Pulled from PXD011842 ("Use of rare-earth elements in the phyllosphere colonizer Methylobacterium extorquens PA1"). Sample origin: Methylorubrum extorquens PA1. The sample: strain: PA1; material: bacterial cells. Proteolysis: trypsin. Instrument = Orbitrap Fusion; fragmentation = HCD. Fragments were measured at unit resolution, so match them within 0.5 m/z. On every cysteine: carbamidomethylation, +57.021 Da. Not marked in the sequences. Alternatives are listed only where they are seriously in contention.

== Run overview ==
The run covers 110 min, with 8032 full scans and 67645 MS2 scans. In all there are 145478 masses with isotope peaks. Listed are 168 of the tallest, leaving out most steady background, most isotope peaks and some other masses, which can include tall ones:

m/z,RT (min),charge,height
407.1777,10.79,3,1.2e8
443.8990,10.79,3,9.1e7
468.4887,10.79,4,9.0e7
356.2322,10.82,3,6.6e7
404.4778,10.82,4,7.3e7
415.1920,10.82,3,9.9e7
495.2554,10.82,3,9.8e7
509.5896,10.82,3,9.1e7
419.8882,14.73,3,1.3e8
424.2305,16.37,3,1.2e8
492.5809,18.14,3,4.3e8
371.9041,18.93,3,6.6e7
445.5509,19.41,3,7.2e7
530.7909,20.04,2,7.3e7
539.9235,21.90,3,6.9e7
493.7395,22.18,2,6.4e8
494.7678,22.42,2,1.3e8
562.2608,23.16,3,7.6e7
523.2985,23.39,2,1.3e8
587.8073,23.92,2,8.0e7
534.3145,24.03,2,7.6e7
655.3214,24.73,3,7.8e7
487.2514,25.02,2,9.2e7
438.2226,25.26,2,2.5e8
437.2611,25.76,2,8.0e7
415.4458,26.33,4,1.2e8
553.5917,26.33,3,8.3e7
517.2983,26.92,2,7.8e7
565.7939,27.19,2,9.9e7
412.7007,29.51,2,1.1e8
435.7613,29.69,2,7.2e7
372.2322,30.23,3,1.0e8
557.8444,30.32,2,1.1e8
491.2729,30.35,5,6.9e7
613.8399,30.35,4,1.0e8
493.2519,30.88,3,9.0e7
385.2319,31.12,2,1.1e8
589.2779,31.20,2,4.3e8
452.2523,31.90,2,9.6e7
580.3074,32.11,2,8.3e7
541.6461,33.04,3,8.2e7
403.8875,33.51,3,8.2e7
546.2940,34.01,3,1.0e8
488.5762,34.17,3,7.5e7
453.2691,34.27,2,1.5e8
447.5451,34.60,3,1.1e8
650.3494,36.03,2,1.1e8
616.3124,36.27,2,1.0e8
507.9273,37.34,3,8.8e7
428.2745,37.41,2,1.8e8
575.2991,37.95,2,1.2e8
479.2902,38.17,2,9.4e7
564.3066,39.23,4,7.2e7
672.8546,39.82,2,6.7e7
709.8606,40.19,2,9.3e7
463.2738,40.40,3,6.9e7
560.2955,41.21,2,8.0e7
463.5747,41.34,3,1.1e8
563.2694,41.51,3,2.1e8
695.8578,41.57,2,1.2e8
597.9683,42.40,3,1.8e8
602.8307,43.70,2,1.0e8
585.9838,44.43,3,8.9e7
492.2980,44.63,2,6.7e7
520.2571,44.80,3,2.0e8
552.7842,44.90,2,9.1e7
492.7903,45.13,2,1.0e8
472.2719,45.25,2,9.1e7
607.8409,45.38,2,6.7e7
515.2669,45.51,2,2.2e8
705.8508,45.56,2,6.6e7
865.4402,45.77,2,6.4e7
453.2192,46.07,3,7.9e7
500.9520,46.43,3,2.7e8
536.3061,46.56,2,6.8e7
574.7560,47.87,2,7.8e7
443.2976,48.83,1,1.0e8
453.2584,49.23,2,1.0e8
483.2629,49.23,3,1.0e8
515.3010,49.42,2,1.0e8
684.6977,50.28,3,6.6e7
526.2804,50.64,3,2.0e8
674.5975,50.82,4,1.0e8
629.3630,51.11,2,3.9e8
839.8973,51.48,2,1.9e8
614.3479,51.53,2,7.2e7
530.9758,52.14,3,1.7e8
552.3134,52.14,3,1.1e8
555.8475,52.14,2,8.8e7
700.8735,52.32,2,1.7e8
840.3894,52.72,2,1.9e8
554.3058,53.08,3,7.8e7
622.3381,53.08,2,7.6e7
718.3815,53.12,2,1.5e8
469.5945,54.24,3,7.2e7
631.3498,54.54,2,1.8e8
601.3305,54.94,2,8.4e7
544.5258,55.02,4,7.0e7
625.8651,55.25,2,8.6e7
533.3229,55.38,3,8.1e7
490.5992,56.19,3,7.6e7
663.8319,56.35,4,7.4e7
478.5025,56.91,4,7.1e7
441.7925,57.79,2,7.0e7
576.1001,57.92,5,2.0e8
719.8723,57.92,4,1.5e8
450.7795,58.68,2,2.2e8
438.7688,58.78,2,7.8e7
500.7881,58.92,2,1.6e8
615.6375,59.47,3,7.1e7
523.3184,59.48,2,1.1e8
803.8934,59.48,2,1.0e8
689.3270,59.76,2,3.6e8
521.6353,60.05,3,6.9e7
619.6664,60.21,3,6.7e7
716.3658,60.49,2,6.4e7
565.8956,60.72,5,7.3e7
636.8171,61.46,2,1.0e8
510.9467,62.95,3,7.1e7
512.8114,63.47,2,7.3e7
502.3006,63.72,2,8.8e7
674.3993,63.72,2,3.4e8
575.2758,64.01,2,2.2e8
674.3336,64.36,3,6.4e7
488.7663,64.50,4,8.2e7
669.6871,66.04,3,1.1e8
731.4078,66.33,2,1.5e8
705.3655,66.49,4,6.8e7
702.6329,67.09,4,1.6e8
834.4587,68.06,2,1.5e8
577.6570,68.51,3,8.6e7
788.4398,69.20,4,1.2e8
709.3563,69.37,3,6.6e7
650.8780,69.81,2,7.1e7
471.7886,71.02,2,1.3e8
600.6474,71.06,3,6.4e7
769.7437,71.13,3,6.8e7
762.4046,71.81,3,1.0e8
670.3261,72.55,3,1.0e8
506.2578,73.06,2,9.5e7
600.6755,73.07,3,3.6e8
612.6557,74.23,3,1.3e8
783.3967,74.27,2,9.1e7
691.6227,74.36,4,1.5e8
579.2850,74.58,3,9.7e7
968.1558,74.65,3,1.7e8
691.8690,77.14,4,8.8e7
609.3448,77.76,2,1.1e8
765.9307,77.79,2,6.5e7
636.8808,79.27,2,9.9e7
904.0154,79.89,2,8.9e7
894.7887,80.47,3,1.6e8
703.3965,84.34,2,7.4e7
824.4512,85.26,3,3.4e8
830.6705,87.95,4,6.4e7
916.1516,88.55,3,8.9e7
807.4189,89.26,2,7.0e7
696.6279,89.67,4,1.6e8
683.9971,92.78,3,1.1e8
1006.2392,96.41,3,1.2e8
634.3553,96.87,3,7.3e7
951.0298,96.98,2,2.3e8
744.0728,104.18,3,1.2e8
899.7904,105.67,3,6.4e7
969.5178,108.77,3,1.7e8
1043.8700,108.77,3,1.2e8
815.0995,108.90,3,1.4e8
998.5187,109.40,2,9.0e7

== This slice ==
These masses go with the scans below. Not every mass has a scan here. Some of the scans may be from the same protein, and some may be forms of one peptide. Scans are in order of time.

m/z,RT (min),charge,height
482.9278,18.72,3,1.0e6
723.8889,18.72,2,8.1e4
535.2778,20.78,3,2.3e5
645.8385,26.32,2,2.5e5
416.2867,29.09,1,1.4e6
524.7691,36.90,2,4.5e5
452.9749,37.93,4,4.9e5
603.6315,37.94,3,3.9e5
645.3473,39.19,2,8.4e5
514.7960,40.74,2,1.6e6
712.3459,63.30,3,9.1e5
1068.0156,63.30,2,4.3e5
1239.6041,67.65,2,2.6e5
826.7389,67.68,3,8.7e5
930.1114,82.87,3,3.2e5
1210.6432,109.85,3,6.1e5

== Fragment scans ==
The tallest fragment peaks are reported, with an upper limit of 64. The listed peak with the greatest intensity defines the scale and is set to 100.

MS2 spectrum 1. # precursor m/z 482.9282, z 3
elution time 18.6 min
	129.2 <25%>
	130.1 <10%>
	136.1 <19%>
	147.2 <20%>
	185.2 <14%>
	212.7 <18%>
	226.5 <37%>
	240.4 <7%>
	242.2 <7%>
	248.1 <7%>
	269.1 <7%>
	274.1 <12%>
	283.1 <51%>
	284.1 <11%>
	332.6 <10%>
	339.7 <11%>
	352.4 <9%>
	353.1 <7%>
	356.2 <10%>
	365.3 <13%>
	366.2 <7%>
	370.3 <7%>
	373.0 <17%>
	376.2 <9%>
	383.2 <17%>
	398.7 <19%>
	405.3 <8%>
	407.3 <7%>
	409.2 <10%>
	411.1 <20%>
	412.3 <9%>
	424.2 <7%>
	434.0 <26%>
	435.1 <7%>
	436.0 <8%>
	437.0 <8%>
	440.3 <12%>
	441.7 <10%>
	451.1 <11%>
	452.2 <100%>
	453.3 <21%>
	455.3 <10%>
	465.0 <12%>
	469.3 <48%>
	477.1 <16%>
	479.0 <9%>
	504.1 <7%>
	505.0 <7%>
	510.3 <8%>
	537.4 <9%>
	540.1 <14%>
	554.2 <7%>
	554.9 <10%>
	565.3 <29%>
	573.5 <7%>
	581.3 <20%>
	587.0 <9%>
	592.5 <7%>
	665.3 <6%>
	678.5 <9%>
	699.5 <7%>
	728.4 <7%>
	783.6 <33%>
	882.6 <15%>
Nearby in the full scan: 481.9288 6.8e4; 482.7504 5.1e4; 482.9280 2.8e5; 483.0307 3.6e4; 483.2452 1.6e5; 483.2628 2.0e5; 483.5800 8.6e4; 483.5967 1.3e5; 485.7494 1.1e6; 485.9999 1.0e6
Matches:
1. RTGHLVSDAVYTK (prob. 99%)
Source protein: Tol-Pal system protein TolB (tolB, A0AAX3WHL1, Methylorubrum extorquens)
Labelled peaks:
452.2  b4+
283.1  b5++
469.3  b9++
226.5  b4++
783.6  y7+
565.3  b5+
434.0  b8++
453.3  b4+ 13C
147.2  y1+
411.1  y3+
581.3  y5+
136.1  immonium Y
477.1  prec-H2O+++
882.6  y8+
441.7  y8++
332.6  b6++
376.2  b7++
510.3  y4+
424.2  a4+
248.1  y2+

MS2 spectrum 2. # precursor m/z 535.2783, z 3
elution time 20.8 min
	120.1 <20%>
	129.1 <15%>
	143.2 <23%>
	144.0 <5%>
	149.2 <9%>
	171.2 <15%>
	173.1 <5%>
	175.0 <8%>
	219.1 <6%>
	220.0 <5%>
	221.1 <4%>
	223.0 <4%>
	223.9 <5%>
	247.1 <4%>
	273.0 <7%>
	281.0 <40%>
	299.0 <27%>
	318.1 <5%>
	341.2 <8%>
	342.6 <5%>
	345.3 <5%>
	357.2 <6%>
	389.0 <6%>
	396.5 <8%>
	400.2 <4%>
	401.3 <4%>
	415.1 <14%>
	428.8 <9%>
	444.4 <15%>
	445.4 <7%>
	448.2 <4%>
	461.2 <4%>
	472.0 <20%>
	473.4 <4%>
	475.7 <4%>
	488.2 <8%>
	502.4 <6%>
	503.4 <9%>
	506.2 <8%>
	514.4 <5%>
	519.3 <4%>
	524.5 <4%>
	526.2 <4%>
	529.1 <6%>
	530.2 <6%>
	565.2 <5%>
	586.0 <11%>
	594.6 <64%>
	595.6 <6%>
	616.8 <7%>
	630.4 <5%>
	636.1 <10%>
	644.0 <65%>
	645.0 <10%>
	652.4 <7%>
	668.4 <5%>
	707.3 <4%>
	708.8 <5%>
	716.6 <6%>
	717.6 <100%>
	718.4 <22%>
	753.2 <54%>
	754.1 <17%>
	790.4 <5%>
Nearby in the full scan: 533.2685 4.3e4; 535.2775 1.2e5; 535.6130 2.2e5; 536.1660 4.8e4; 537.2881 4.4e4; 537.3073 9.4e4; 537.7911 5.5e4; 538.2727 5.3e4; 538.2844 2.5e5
Matches:
1. VAFVDESGPKENRR (prob. 99%)
Source protein: Tol-Pal system protein TolB (tolB, A0AAX3WHL1, Methylorubrum extorquens)
Labelled peaks:
717.6  y12++
644.0  y11++
594.6  y10++
753.2  y13++
143.2  a2+
120.1  immonium F
171.2  b2+
428.8  y7++
175.0  y1+
318.1  b3+

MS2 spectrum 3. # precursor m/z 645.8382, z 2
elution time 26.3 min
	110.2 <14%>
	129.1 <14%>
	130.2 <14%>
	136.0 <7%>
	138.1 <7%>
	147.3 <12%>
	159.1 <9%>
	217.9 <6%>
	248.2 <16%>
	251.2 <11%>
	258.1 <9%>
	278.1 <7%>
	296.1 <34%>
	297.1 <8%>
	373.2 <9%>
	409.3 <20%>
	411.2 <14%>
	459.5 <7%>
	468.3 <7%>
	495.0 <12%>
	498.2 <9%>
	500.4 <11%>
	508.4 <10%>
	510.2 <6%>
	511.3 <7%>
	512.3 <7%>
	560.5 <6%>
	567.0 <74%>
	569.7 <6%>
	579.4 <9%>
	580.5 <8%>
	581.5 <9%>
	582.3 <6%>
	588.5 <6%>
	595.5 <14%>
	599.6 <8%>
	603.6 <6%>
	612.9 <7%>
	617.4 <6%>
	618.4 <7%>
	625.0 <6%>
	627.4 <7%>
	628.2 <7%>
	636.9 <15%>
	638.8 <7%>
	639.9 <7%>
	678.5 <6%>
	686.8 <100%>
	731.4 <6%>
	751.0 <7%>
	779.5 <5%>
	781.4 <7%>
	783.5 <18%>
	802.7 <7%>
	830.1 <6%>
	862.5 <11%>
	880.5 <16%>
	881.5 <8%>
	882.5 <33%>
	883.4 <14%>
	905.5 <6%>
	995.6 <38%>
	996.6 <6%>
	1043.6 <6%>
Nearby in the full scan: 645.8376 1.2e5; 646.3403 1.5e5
Compared with scan 1, this peptide measures about 156.10 Da lighter. Shared peaks include that scan's y1+, y2+, y3+, y4+, y5+, y7+ and y8+. Moved by the same mass: scan 1's b4+ to 296.1 (b3+ here), b5+ to 409.3 (b4+ here).
Matches:
1. TGHLVSDAVYTK (prob. 99%)
Source protein: Tol-Pal system protein TolB (tolB, A0AAX3WHL1, Methylorubrum extorquens)
Labelled peaks:
567.0  y10++
995.6  y9+
296.1  b3+
882.5  y8+
409.3  b4+
783.5  y7+
880.5  b9+
248.2  y2+
636.9  prec-H2O++
595.5  y11++ or b6+
411.2  y3+
883.4  y8+ 13C
130.2  y1-NH3+
110.2  immonium H
129.1  y1-H2O+
147.3  y1+
862.5  b9-H2O+
508.4  b5+
498.2  y9++
581.5  y5+
159.1  b2+
881.5  b9+ 13C
278.1  b3-H2O+
136.0  immonium Y
781.4  b8+
510.2  y4+
996.6  y9+ 13C
678.5  y6-H2O+
1043.6  b10+

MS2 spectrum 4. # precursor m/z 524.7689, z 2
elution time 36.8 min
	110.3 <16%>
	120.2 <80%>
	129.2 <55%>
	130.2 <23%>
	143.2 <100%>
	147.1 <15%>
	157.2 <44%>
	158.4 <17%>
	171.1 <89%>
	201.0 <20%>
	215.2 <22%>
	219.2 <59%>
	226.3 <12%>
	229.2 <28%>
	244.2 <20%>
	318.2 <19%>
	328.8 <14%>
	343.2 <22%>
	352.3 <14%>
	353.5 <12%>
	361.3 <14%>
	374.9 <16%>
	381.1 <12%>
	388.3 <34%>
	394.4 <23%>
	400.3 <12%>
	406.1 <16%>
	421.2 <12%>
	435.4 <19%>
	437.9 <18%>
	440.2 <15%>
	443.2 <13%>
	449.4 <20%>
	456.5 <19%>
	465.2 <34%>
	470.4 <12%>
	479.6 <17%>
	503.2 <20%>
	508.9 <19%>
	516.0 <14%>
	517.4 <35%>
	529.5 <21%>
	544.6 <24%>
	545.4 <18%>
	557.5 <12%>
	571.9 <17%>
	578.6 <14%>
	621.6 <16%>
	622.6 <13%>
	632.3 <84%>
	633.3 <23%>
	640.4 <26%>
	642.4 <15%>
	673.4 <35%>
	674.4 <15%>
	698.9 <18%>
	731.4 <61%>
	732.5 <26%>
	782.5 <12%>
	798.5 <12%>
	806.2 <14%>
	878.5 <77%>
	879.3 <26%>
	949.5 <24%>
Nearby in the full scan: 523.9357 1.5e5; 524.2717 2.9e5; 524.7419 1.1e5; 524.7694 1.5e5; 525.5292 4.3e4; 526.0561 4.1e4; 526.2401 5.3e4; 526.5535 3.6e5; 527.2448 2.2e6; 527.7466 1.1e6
Matches:
1. VAFVDESGPK (prob. 99%)
Source protein: Tol-Pal system protein TolB (tolB, A0AAX3WHL1, Methylorubrum extorquens)
Labelled peaks:
143.2  a2+
171.1  b2+
632.3  y6+
120.2  immonium F
878.5  y8+
731.4  y7+
129.2  y1-H2O+
517.4  y5+
388.3  y4+
732.5  y7+ 13C
879.3  y8+ 13C
949.5  y9+
633.3  y6+ 13C
244.2  y2+
318.2  b3+
147.1  y1+
516.0  prec-H2O++

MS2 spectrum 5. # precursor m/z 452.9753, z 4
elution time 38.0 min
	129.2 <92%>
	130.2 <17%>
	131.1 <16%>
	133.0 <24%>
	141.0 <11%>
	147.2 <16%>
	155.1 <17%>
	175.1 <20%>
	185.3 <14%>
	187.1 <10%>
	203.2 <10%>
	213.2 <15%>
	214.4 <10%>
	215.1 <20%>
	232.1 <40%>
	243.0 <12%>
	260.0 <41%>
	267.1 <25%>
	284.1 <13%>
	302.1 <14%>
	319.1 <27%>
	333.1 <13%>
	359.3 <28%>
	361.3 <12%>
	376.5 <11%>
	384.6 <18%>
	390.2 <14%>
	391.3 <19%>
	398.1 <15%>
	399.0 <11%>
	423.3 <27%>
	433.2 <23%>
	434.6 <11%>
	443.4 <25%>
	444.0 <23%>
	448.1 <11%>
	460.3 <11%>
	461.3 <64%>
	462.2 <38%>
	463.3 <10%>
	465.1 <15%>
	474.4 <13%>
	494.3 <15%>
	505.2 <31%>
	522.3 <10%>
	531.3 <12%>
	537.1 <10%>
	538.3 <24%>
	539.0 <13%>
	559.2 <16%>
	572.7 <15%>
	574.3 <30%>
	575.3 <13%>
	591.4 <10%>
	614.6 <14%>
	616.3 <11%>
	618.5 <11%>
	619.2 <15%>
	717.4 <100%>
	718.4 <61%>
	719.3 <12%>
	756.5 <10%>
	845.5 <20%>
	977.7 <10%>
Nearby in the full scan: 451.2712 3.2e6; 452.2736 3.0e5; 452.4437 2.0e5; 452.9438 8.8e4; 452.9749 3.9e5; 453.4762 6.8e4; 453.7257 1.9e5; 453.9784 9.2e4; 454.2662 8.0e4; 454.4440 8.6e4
Matches:
1. KGGFAICVMKPDGSGER (prob. 98%)
Source protein: Tol-Pal system protein TolB (tolB, A0AAX3WHL1, Methylorubrum extorquens)
Labelled peaks:
717.4  y7+
461.3  b5+
718.4  y7+ 13C
505.2  y5+
574.3  b6+
423.3  y8++
433.2  a5+
845.5  y8+
175.1  y1+
215.1  a3+
390.2  b4+
575.3  b6+ 13C
361.3  y3+
618.5  y11++
448.1  y4+

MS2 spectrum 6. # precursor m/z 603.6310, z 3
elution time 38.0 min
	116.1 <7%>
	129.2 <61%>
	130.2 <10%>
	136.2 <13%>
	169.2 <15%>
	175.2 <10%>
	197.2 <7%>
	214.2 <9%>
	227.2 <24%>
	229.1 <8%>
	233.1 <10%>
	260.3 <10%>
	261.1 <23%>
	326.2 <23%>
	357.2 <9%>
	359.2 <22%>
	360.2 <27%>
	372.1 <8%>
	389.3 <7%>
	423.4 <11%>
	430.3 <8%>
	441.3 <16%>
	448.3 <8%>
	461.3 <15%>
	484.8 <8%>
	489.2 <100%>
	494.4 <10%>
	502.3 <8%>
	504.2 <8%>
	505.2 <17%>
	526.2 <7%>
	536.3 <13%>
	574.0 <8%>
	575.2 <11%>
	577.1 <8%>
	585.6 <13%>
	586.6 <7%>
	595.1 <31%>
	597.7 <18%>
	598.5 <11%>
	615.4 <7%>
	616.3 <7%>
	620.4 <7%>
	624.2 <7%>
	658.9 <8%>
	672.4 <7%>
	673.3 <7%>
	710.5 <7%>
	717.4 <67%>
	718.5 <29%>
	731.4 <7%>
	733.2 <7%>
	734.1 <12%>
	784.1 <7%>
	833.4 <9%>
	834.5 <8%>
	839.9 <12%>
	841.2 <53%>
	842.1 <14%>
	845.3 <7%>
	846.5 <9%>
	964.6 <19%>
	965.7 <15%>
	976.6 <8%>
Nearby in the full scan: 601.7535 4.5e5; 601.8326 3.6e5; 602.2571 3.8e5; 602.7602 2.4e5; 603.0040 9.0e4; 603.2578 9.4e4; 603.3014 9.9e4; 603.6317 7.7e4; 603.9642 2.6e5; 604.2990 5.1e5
Same neutral mass as scan 5, at another charge and at about the same time. The peaks in common include scan 5's b5+, y1+, y4+, y5+, y7+, y8+ and y8++.
Matches:
1. KGGFAICVMKPDGSGER (prob. 99%)
Source protein: Tol-Pal system protein TolB (tolB, A0AAX3WHL1, Methylorubrum extorquens)
Labelled peaks:
489.2  y9++
717.4  y7+
841.2  y16++
595.1  b11++
718.5  y7+ 13C
964.6  b9+
597.7  prec-H2O+++
505.2  y5+
461.3  b5+
169.2  b2-NH3+
423.4  y8++
175.2  y1+
833.4  b8+
430.3  y4-H2O+
976.6  y9+
448.3  y4+
710.5  y13++
672.4  b13-H2O++
620.4  y6+
845.3  y8+
784.1  y14++

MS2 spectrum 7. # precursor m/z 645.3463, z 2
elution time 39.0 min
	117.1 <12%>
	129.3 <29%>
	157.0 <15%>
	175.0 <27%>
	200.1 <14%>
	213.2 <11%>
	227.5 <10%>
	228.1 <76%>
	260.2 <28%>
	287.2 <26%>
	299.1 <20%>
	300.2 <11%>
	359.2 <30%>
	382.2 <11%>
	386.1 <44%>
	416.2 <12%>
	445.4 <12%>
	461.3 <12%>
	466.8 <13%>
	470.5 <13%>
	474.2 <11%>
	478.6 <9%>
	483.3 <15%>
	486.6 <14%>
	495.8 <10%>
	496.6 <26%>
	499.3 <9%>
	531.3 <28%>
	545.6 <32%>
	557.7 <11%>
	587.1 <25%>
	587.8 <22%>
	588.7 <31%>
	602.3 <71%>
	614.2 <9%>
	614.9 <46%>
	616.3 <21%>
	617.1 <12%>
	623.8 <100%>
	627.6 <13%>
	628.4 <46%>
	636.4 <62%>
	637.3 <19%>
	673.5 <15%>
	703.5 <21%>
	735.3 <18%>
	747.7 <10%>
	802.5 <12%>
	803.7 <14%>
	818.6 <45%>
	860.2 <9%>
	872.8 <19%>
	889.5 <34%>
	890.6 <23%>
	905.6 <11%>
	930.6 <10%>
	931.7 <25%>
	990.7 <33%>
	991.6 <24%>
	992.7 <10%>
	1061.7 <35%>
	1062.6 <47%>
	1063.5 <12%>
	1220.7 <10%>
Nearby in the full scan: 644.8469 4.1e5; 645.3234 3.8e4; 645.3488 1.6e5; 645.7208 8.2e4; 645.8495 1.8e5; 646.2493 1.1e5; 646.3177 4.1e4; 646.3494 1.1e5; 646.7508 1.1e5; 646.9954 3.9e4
Matches:
1. VQMIDLETGKR (prob. 98%)
Source protein: Tol-Pal system protein TolB (tolB, A0AAX3WHL1, Methylorubrum extorquens)
Labelled peaks:
228.1  b2+
636.4  prec-H2O++
1062.6  y9+
818.6  y7+
359.2  b3+
175.0  y1+
587.1  b5+
931.7  y8+
703.5  y6+
157.0  y1-H2O+
200.1  a2+
461.3  y4+
1063.5  y9+ 13C
930.6  b8+

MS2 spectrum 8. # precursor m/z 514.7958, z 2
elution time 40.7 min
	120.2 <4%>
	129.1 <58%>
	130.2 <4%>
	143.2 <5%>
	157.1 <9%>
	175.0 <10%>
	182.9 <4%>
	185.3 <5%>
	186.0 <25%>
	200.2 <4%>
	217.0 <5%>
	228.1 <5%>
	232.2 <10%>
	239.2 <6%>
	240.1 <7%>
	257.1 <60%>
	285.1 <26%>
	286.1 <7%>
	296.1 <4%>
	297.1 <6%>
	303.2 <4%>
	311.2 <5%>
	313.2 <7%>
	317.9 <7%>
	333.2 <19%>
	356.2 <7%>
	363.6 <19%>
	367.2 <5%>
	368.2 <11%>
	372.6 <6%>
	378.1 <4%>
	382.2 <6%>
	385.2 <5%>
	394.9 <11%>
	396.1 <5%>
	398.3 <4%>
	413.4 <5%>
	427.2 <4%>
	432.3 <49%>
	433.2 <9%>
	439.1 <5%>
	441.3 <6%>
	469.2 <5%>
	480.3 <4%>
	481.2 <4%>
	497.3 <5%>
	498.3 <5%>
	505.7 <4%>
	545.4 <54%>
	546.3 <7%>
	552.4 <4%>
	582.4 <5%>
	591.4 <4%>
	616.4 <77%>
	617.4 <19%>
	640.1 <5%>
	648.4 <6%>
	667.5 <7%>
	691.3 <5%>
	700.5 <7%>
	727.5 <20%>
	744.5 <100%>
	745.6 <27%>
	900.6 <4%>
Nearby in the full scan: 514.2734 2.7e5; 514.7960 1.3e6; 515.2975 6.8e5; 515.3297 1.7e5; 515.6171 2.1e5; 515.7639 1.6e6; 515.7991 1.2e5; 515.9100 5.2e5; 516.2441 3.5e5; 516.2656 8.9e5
Matches:
1. GAGVQALVTGR (prob. 99%)
Source protein: Tol-Pal system protein TolB (tolB, A0AAX3WHL1, Methylorubrum extorquens)
Labelled peaks:
744.5  y7+
616.4  y6+
257.1  a4+
129.1  b2+
545.4  y5+
432.3  y4+
745.6  y7+ 13C
285.1  b4+
186.0  b3+
727.5  y7-NH3+
333.2  y3+
617.4  y6+ 13C
175.0  y1+
232.2  y2+
157.1  y1-H2O+
433.2  y4+ 13C
546.3  y5+ 13C
385.2  a5+
900.6  y9+

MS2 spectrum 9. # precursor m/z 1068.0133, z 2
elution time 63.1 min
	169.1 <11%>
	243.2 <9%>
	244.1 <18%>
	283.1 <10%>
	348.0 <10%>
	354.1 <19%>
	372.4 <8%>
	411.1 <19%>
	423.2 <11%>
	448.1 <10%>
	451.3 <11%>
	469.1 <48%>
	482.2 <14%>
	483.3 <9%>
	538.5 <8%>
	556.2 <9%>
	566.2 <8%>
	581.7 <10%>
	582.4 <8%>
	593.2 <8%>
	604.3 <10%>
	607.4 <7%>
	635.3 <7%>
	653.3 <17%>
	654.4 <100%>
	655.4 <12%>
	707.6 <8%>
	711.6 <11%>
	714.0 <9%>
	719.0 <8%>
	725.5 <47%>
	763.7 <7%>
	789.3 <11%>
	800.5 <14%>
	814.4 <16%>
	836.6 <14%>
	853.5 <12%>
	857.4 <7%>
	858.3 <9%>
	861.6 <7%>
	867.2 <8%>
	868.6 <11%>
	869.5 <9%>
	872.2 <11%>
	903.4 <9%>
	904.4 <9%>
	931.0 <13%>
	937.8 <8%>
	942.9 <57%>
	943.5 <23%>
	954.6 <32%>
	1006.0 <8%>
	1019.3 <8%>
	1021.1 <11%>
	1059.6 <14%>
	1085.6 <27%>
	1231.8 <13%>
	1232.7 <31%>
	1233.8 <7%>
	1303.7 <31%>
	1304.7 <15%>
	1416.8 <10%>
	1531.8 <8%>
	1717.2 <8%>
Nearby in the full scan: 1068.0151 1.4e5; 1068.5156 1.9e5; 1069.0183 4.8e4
Matches:
1. YSPAGQDIAFMTQAPGQQPK (prob. 99%)
Source protein: Tol-Pal system protein TolB (tolB, A0AAX3WHL1, Methylorubrum extorquens)
Labelled peaks:
654.4  y6+
942.9  y18++
725.5  y7+
954.6  y9+
1232.7  y11+
1303.7  y12+
1085.6  y10+
244.1  y2+
814.4  b8-H2O+
1304.7  y12+ 13C
836.6  y8-NH3+
655.4  y6+ 13C
853.5  y8+
604.3  b6+
1416.8  y13+
903.4  b9+
1531.8  y14+
372.4  y3+
1233.8  y11+ 13C

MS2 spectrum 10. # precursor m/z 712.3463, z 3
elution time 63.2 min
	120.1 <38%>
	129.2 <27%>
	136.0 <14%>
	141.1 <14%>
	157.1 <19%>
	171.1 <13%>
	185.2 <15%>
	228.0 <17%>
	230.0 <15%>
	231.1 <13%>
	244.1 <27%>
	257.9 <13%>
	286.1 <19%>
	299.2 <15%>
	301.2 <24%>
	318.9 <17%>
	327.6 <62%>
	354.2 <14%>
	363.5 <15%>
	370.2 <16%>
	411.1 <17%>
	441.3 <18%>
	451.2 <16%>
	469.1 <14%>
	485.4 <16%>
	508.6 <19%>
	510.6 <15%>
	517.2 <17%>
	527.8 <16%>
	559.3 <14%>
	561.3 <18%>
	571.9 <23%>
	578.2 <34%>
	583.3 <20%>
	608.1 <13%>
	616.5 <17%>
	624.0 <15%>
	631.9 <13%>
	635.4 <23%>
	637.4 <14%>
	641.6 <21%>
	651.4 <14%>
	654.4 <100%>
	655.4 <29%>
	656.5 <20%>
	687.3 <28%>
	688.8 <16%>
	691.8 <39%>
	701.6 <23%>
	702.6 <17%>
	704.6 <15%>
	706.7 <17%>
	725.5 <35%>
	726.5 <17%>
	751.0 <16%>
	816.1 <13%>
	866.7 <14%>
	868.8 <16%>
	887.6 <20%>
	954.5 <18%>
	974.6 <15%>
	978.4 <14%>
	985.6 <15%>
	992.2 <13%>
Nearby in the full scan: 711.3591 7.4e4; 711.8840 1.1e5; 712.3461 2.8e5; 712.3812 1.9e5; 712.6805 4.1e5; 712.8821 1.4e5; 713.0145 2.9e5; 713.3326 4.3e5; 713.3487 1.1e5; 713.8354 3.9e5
The same neutral mass as scan 9, at another charge and at about the same time. The peaks in common include that scan's y2+, y6+, y7+ and y9+.
Matches:
1. YSPAGQDIAFMTQAPGQQPK (prob. 90%)
Source protein: Tol-Pal system protein TolB (tolB, A0AAX3WHL1, Methylorubrum extorquens)
Labelled peaks:
654.4  y6+
327.6  y6++
120.1  immonium F
725.5  y7+
655.4  y6+ 13C
244.1  y2+
954.5  y9+
706.7  prec-H2O+++
726.5  y7+ 13C
136.0  immonium Y
637.4  y6-NH3+

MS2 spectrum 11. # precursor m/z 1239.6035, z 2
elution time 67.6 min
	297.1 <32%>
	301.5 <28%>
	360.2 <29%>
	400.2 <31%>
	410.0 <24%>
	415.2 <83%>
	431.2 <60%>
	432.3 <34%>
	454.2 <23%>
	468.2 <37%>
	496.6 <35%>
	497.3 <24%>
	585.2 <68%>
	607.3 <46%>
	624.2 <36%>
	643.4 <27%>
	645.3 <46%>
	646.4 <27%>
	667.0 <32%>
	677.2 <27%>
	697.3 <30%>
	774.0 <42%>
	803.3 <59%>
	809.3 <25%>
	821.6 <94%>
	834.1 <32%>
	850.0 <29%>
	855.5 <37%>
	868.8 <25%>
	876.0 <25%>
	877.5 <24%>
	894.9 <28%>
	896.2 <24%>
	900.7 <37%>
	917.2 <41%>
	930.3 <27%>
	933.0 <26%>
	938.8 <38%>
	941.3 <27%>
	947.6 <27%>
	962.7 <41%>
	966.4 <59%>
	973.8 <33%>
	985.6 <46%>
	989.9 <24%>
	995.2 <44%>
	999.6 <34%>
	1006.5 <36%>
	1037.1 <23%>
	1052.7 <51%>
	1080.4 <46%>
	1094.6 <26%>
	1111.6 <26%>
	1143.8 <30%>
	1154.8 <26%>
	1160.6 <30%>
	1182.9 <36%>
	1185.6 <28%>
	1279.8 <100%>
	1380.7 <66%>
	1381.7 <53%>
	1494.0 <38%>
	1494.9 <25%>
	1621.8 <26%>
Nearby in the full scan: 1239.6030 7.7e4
Matches:
1. LWDVASGQQITGQQYGTDVANAR (prob. 99%)
Source protein: Tol-Pal system protein TolB (tolB, A0AAX3WHL1, Methylorubrum extorquens)
Labelled peaks:
1279.8  y12+
415.2  b3+
585.2  b5+
1380.7  y13+
431.2  y4+
966.4  y9+
803.3  y8+
1381.7  y13+ 13C
645.3  y6+
985.6  b9+
1494.0  y14+
1182.9  y22++
360.2  y3+
894.9  y17-H2O++
947.6  y18++
1621.8  y15+
1094.6  y10+
1494.9  y14+ 13C

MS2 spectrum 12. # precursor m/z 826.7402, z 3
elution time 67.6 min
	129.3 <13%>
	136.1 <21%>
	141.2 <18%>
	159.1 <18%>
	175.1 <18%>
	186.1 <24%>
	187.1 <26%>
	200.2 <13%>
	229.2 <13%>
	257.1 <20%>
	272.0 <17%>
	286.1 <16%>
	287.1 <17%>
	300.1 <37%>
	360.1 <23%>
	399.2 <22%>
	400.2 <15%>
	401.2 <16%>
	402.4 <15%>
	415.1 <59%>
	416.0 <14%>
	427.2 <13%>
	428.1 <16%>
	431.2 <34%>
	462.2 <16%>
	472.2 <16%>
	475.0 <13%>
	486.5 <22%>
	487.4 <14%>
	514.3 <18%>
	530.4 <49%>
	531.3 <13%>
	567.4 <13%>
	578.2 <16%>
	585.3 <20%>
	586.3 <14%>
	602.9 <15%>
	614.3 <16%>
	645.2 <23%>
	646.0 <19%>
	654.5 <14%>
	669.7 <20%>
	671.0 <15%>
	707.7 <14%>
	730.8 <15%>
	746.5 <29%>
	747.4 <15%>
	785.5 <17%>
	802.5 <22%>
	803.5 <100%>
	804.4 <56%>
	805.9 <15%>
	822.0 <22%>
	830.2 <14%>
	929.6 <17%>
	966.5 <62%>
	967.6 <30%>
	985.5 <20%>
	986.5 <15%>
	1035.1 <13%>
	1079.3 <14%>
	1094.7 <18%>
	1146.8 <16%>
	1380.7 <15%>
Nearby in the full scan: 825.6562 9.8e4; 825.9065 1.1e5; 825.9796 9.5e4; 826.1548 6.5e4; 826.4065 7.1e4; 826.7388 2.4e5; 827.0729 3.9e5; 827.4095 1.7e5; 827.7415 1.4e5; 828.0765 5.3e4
Same neutral mass as scan 11, at another charge and at about the same time. Shared peaks include scan 11's b9+, y3+, y4+, y6+, y8+, y9+, y10+ and y13+.
Matches:
1. LWDVASGQQITGQQYGTDVANAR (prob. 99%)
Source protein: Tol-Pal system protein TolB (tolB, A0AAX3WHL1, Methylorubrum extorquens)
Labelled peaks:
803.5  y8+
966.5  y9+
415.1  b3+
804.4  y8+ 13C
530.4  y5+
300.1  b2+
431.2  y4+
967.6  y9+ 13C
746.5  y7+
645.2  y6+
360.1  y3+
136.1  immonium Y
985.5  b9+
585.3  b5+
514.3  b4+
159.1  immonium W
1094.7  y10+
175.1  y1+
986.5  b9+ 13C
1380.7  y13+
416.0  b3+ 13C
567.4  b5-H2O+
229.2  y2-NH3+
531.3  y5+ 13C

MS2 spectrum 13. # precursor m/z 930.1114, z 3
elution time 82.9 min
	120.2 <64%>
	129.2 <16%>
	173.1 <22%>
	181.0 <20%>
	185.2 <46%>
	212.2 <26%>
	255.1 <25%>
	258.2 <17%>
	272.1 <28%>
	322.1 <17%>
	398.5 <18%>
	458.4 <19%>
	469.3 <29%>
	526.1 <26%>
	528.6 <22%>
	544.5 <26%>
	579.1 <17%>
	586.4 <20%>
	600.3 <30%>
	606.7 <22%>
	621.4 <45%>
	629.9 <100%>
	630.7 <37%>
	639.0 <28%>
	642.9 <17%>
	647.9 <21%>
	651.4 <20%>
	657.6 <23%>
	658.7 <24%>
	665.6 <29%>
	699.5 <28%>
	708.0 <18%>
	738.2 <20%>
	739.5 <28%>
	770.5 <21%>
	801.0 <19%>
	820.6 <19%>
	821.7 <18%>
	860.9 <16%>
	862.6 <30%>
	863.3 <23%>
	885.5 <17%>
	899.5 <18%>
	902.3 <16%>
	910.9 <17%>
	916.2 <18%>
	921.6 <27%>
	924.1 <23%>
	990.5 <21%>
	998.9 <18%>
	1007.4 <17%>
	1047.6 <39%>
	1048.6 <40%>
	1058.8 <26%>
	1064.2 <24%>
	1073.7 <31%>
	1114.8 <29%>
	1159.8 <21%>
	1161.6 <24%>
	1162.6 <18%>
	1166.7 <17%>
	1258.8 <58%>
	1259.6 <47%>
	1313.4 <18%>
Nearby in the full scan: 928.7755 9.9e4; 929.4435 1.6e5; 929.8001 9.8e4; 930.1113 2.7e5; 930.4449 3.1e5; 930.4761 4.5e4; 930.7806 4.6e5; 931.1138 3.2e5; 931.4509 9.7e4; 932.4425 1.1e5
Matches:
1. VLTEGFHNESPTFAPNGQYVMFFR (prob. 99%)
Source protein: Tol-Pal system protein TolB (tolB, A0AAX3WHL1, Methylorubrum extorquens)
Labelled peaks:
629.9  y10++
120.2  immonium F
1258.8  y10+
1259.6  y10+ 13C
185.2  a2+
1047.6  y8+
862.6  y6+
600.3  y4+
469.3  y3+
665.6  y11++
1114.8  b10+
699.5  y5+
1161.6  y9+
606.7  b11++
990.5  y7+
647.9  b12-H2O++
1162.6  y9+ 13C
322.1  y2+

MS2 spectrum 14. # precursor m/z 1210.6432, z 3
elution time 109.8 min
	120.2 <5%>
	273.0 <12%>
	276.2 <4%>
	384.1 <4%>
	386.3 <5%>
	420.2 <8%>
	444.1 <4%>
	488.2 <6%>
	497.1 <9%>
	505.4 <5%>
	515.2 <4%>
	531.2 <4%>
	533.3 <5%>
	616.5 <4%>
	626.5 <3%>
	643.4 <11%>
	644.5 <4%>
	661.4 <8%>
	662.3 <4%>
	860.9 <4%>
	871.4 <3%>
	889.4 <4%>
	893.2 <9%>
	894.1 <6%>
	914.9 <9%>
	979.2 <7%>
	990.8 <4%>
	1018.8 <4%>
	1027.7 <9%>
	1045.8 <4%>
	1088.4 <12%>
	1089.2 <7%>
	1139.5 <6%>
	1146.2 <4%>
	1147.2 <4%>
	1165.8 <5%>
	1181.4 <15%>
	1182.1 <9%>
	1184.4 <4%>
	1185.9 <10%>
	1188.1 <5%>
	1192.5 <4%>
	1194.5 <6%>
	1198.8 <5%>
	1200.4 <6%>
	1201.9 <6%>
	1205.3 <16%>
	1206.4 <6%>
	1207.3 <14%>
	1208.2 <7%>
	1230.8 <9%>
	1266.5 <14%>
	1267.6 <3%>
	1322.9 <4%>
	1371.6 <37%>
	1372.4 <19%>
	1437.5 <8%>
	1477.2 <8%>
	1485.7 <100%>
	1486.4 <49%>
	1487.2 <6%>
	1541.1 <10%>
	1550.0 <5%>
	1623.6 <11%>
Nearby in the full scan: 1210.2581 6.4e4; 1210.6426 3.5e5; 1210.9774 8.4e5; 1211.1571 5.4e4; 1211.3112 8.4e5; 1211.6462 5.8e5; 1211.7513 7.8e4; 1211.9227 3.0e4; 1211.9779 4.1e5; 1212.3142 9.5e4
Matches:
1. IGSGAFQPMPIAVADFAGDASLGTLVASVITNNLRR (prob. 90%)
Source protein: Tol-Pal system protein TolB (tolB, A0AAX3WHL1, Methylorubrum extorquens)
Labelled peaks:
1485.7  y29++
1371.6  y27++
1181.4  y23++
1266.5  y25++
1088.4  y21++
643.4  b7-H2O+
1185.9  b25-H2O++
1541.1  y30-NH3++
893.2  y17++
1230.8  y24++
1027.7  y30-H2O+++ or y30-NH3+++
661.4  b7+
979.2  y19++
1194.5  b25++
386.3  b5+
533.3  b6+
120.2  immonium F
990.8  y29+++
515.2  b6-H2O+
662.3  b7+ 13C
889.4  b9+
644.5  b7-H2O+ 13C
871.4  b9-H2O+

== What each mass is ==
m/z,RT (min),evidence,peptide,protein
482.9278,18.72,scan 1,RTGHLVSDAVYTK,tolB
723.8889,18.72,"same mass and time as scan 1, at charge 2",RTGHLVSDAVYTK,tolB
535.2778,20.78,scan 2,VAFVDESGPKENRR,tolB
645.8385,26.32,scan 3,TGHLVSDAVYTK,tolB
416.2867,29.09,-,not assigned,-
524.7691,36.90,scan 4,VAFVDESGPK,tolB
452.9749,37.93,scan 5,KGGFAICVMKPDGSGER,tolB
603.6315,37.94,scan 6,KGGFAICVMKPDGSGER,tolB
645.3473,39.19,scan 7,VQMIDLETGKR,tolB
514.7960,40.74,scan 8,GAGVQALVTGR,tolB
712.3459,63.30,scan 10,YSPAGQDIAFMTQAPGQQPK,tolB
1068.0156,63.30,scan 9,YSPAGQDIAFMTQAPGQQPK,tolB
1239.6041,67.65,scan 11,LWDVASGQQITGQQYGTDVANAR,tolB
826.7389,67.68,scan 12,LWDVASGQQITGQQYGTDVANAR,tolB
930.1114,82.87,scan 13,VLTEGFHNESPTFAPNGQYVMFFR,tolB
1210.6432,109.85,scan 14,IGSGAFQPMPIAVADFAGDASLGTLVASVITNNLRR,tolB

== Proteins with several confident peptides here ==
- Scans 1, 2, 3, 4, 5, 6, 7, 8, 9, 10, 11, 12, 13 and 14: 11 peptides of Tol-Pal system protein TolB (tolB, A0AAX3WHL1, Methylorubrum extorquens). These scans cover residues 40-75, 104-114, 129-164, 176-189, 218-248 and 365-405 of its 446 residues.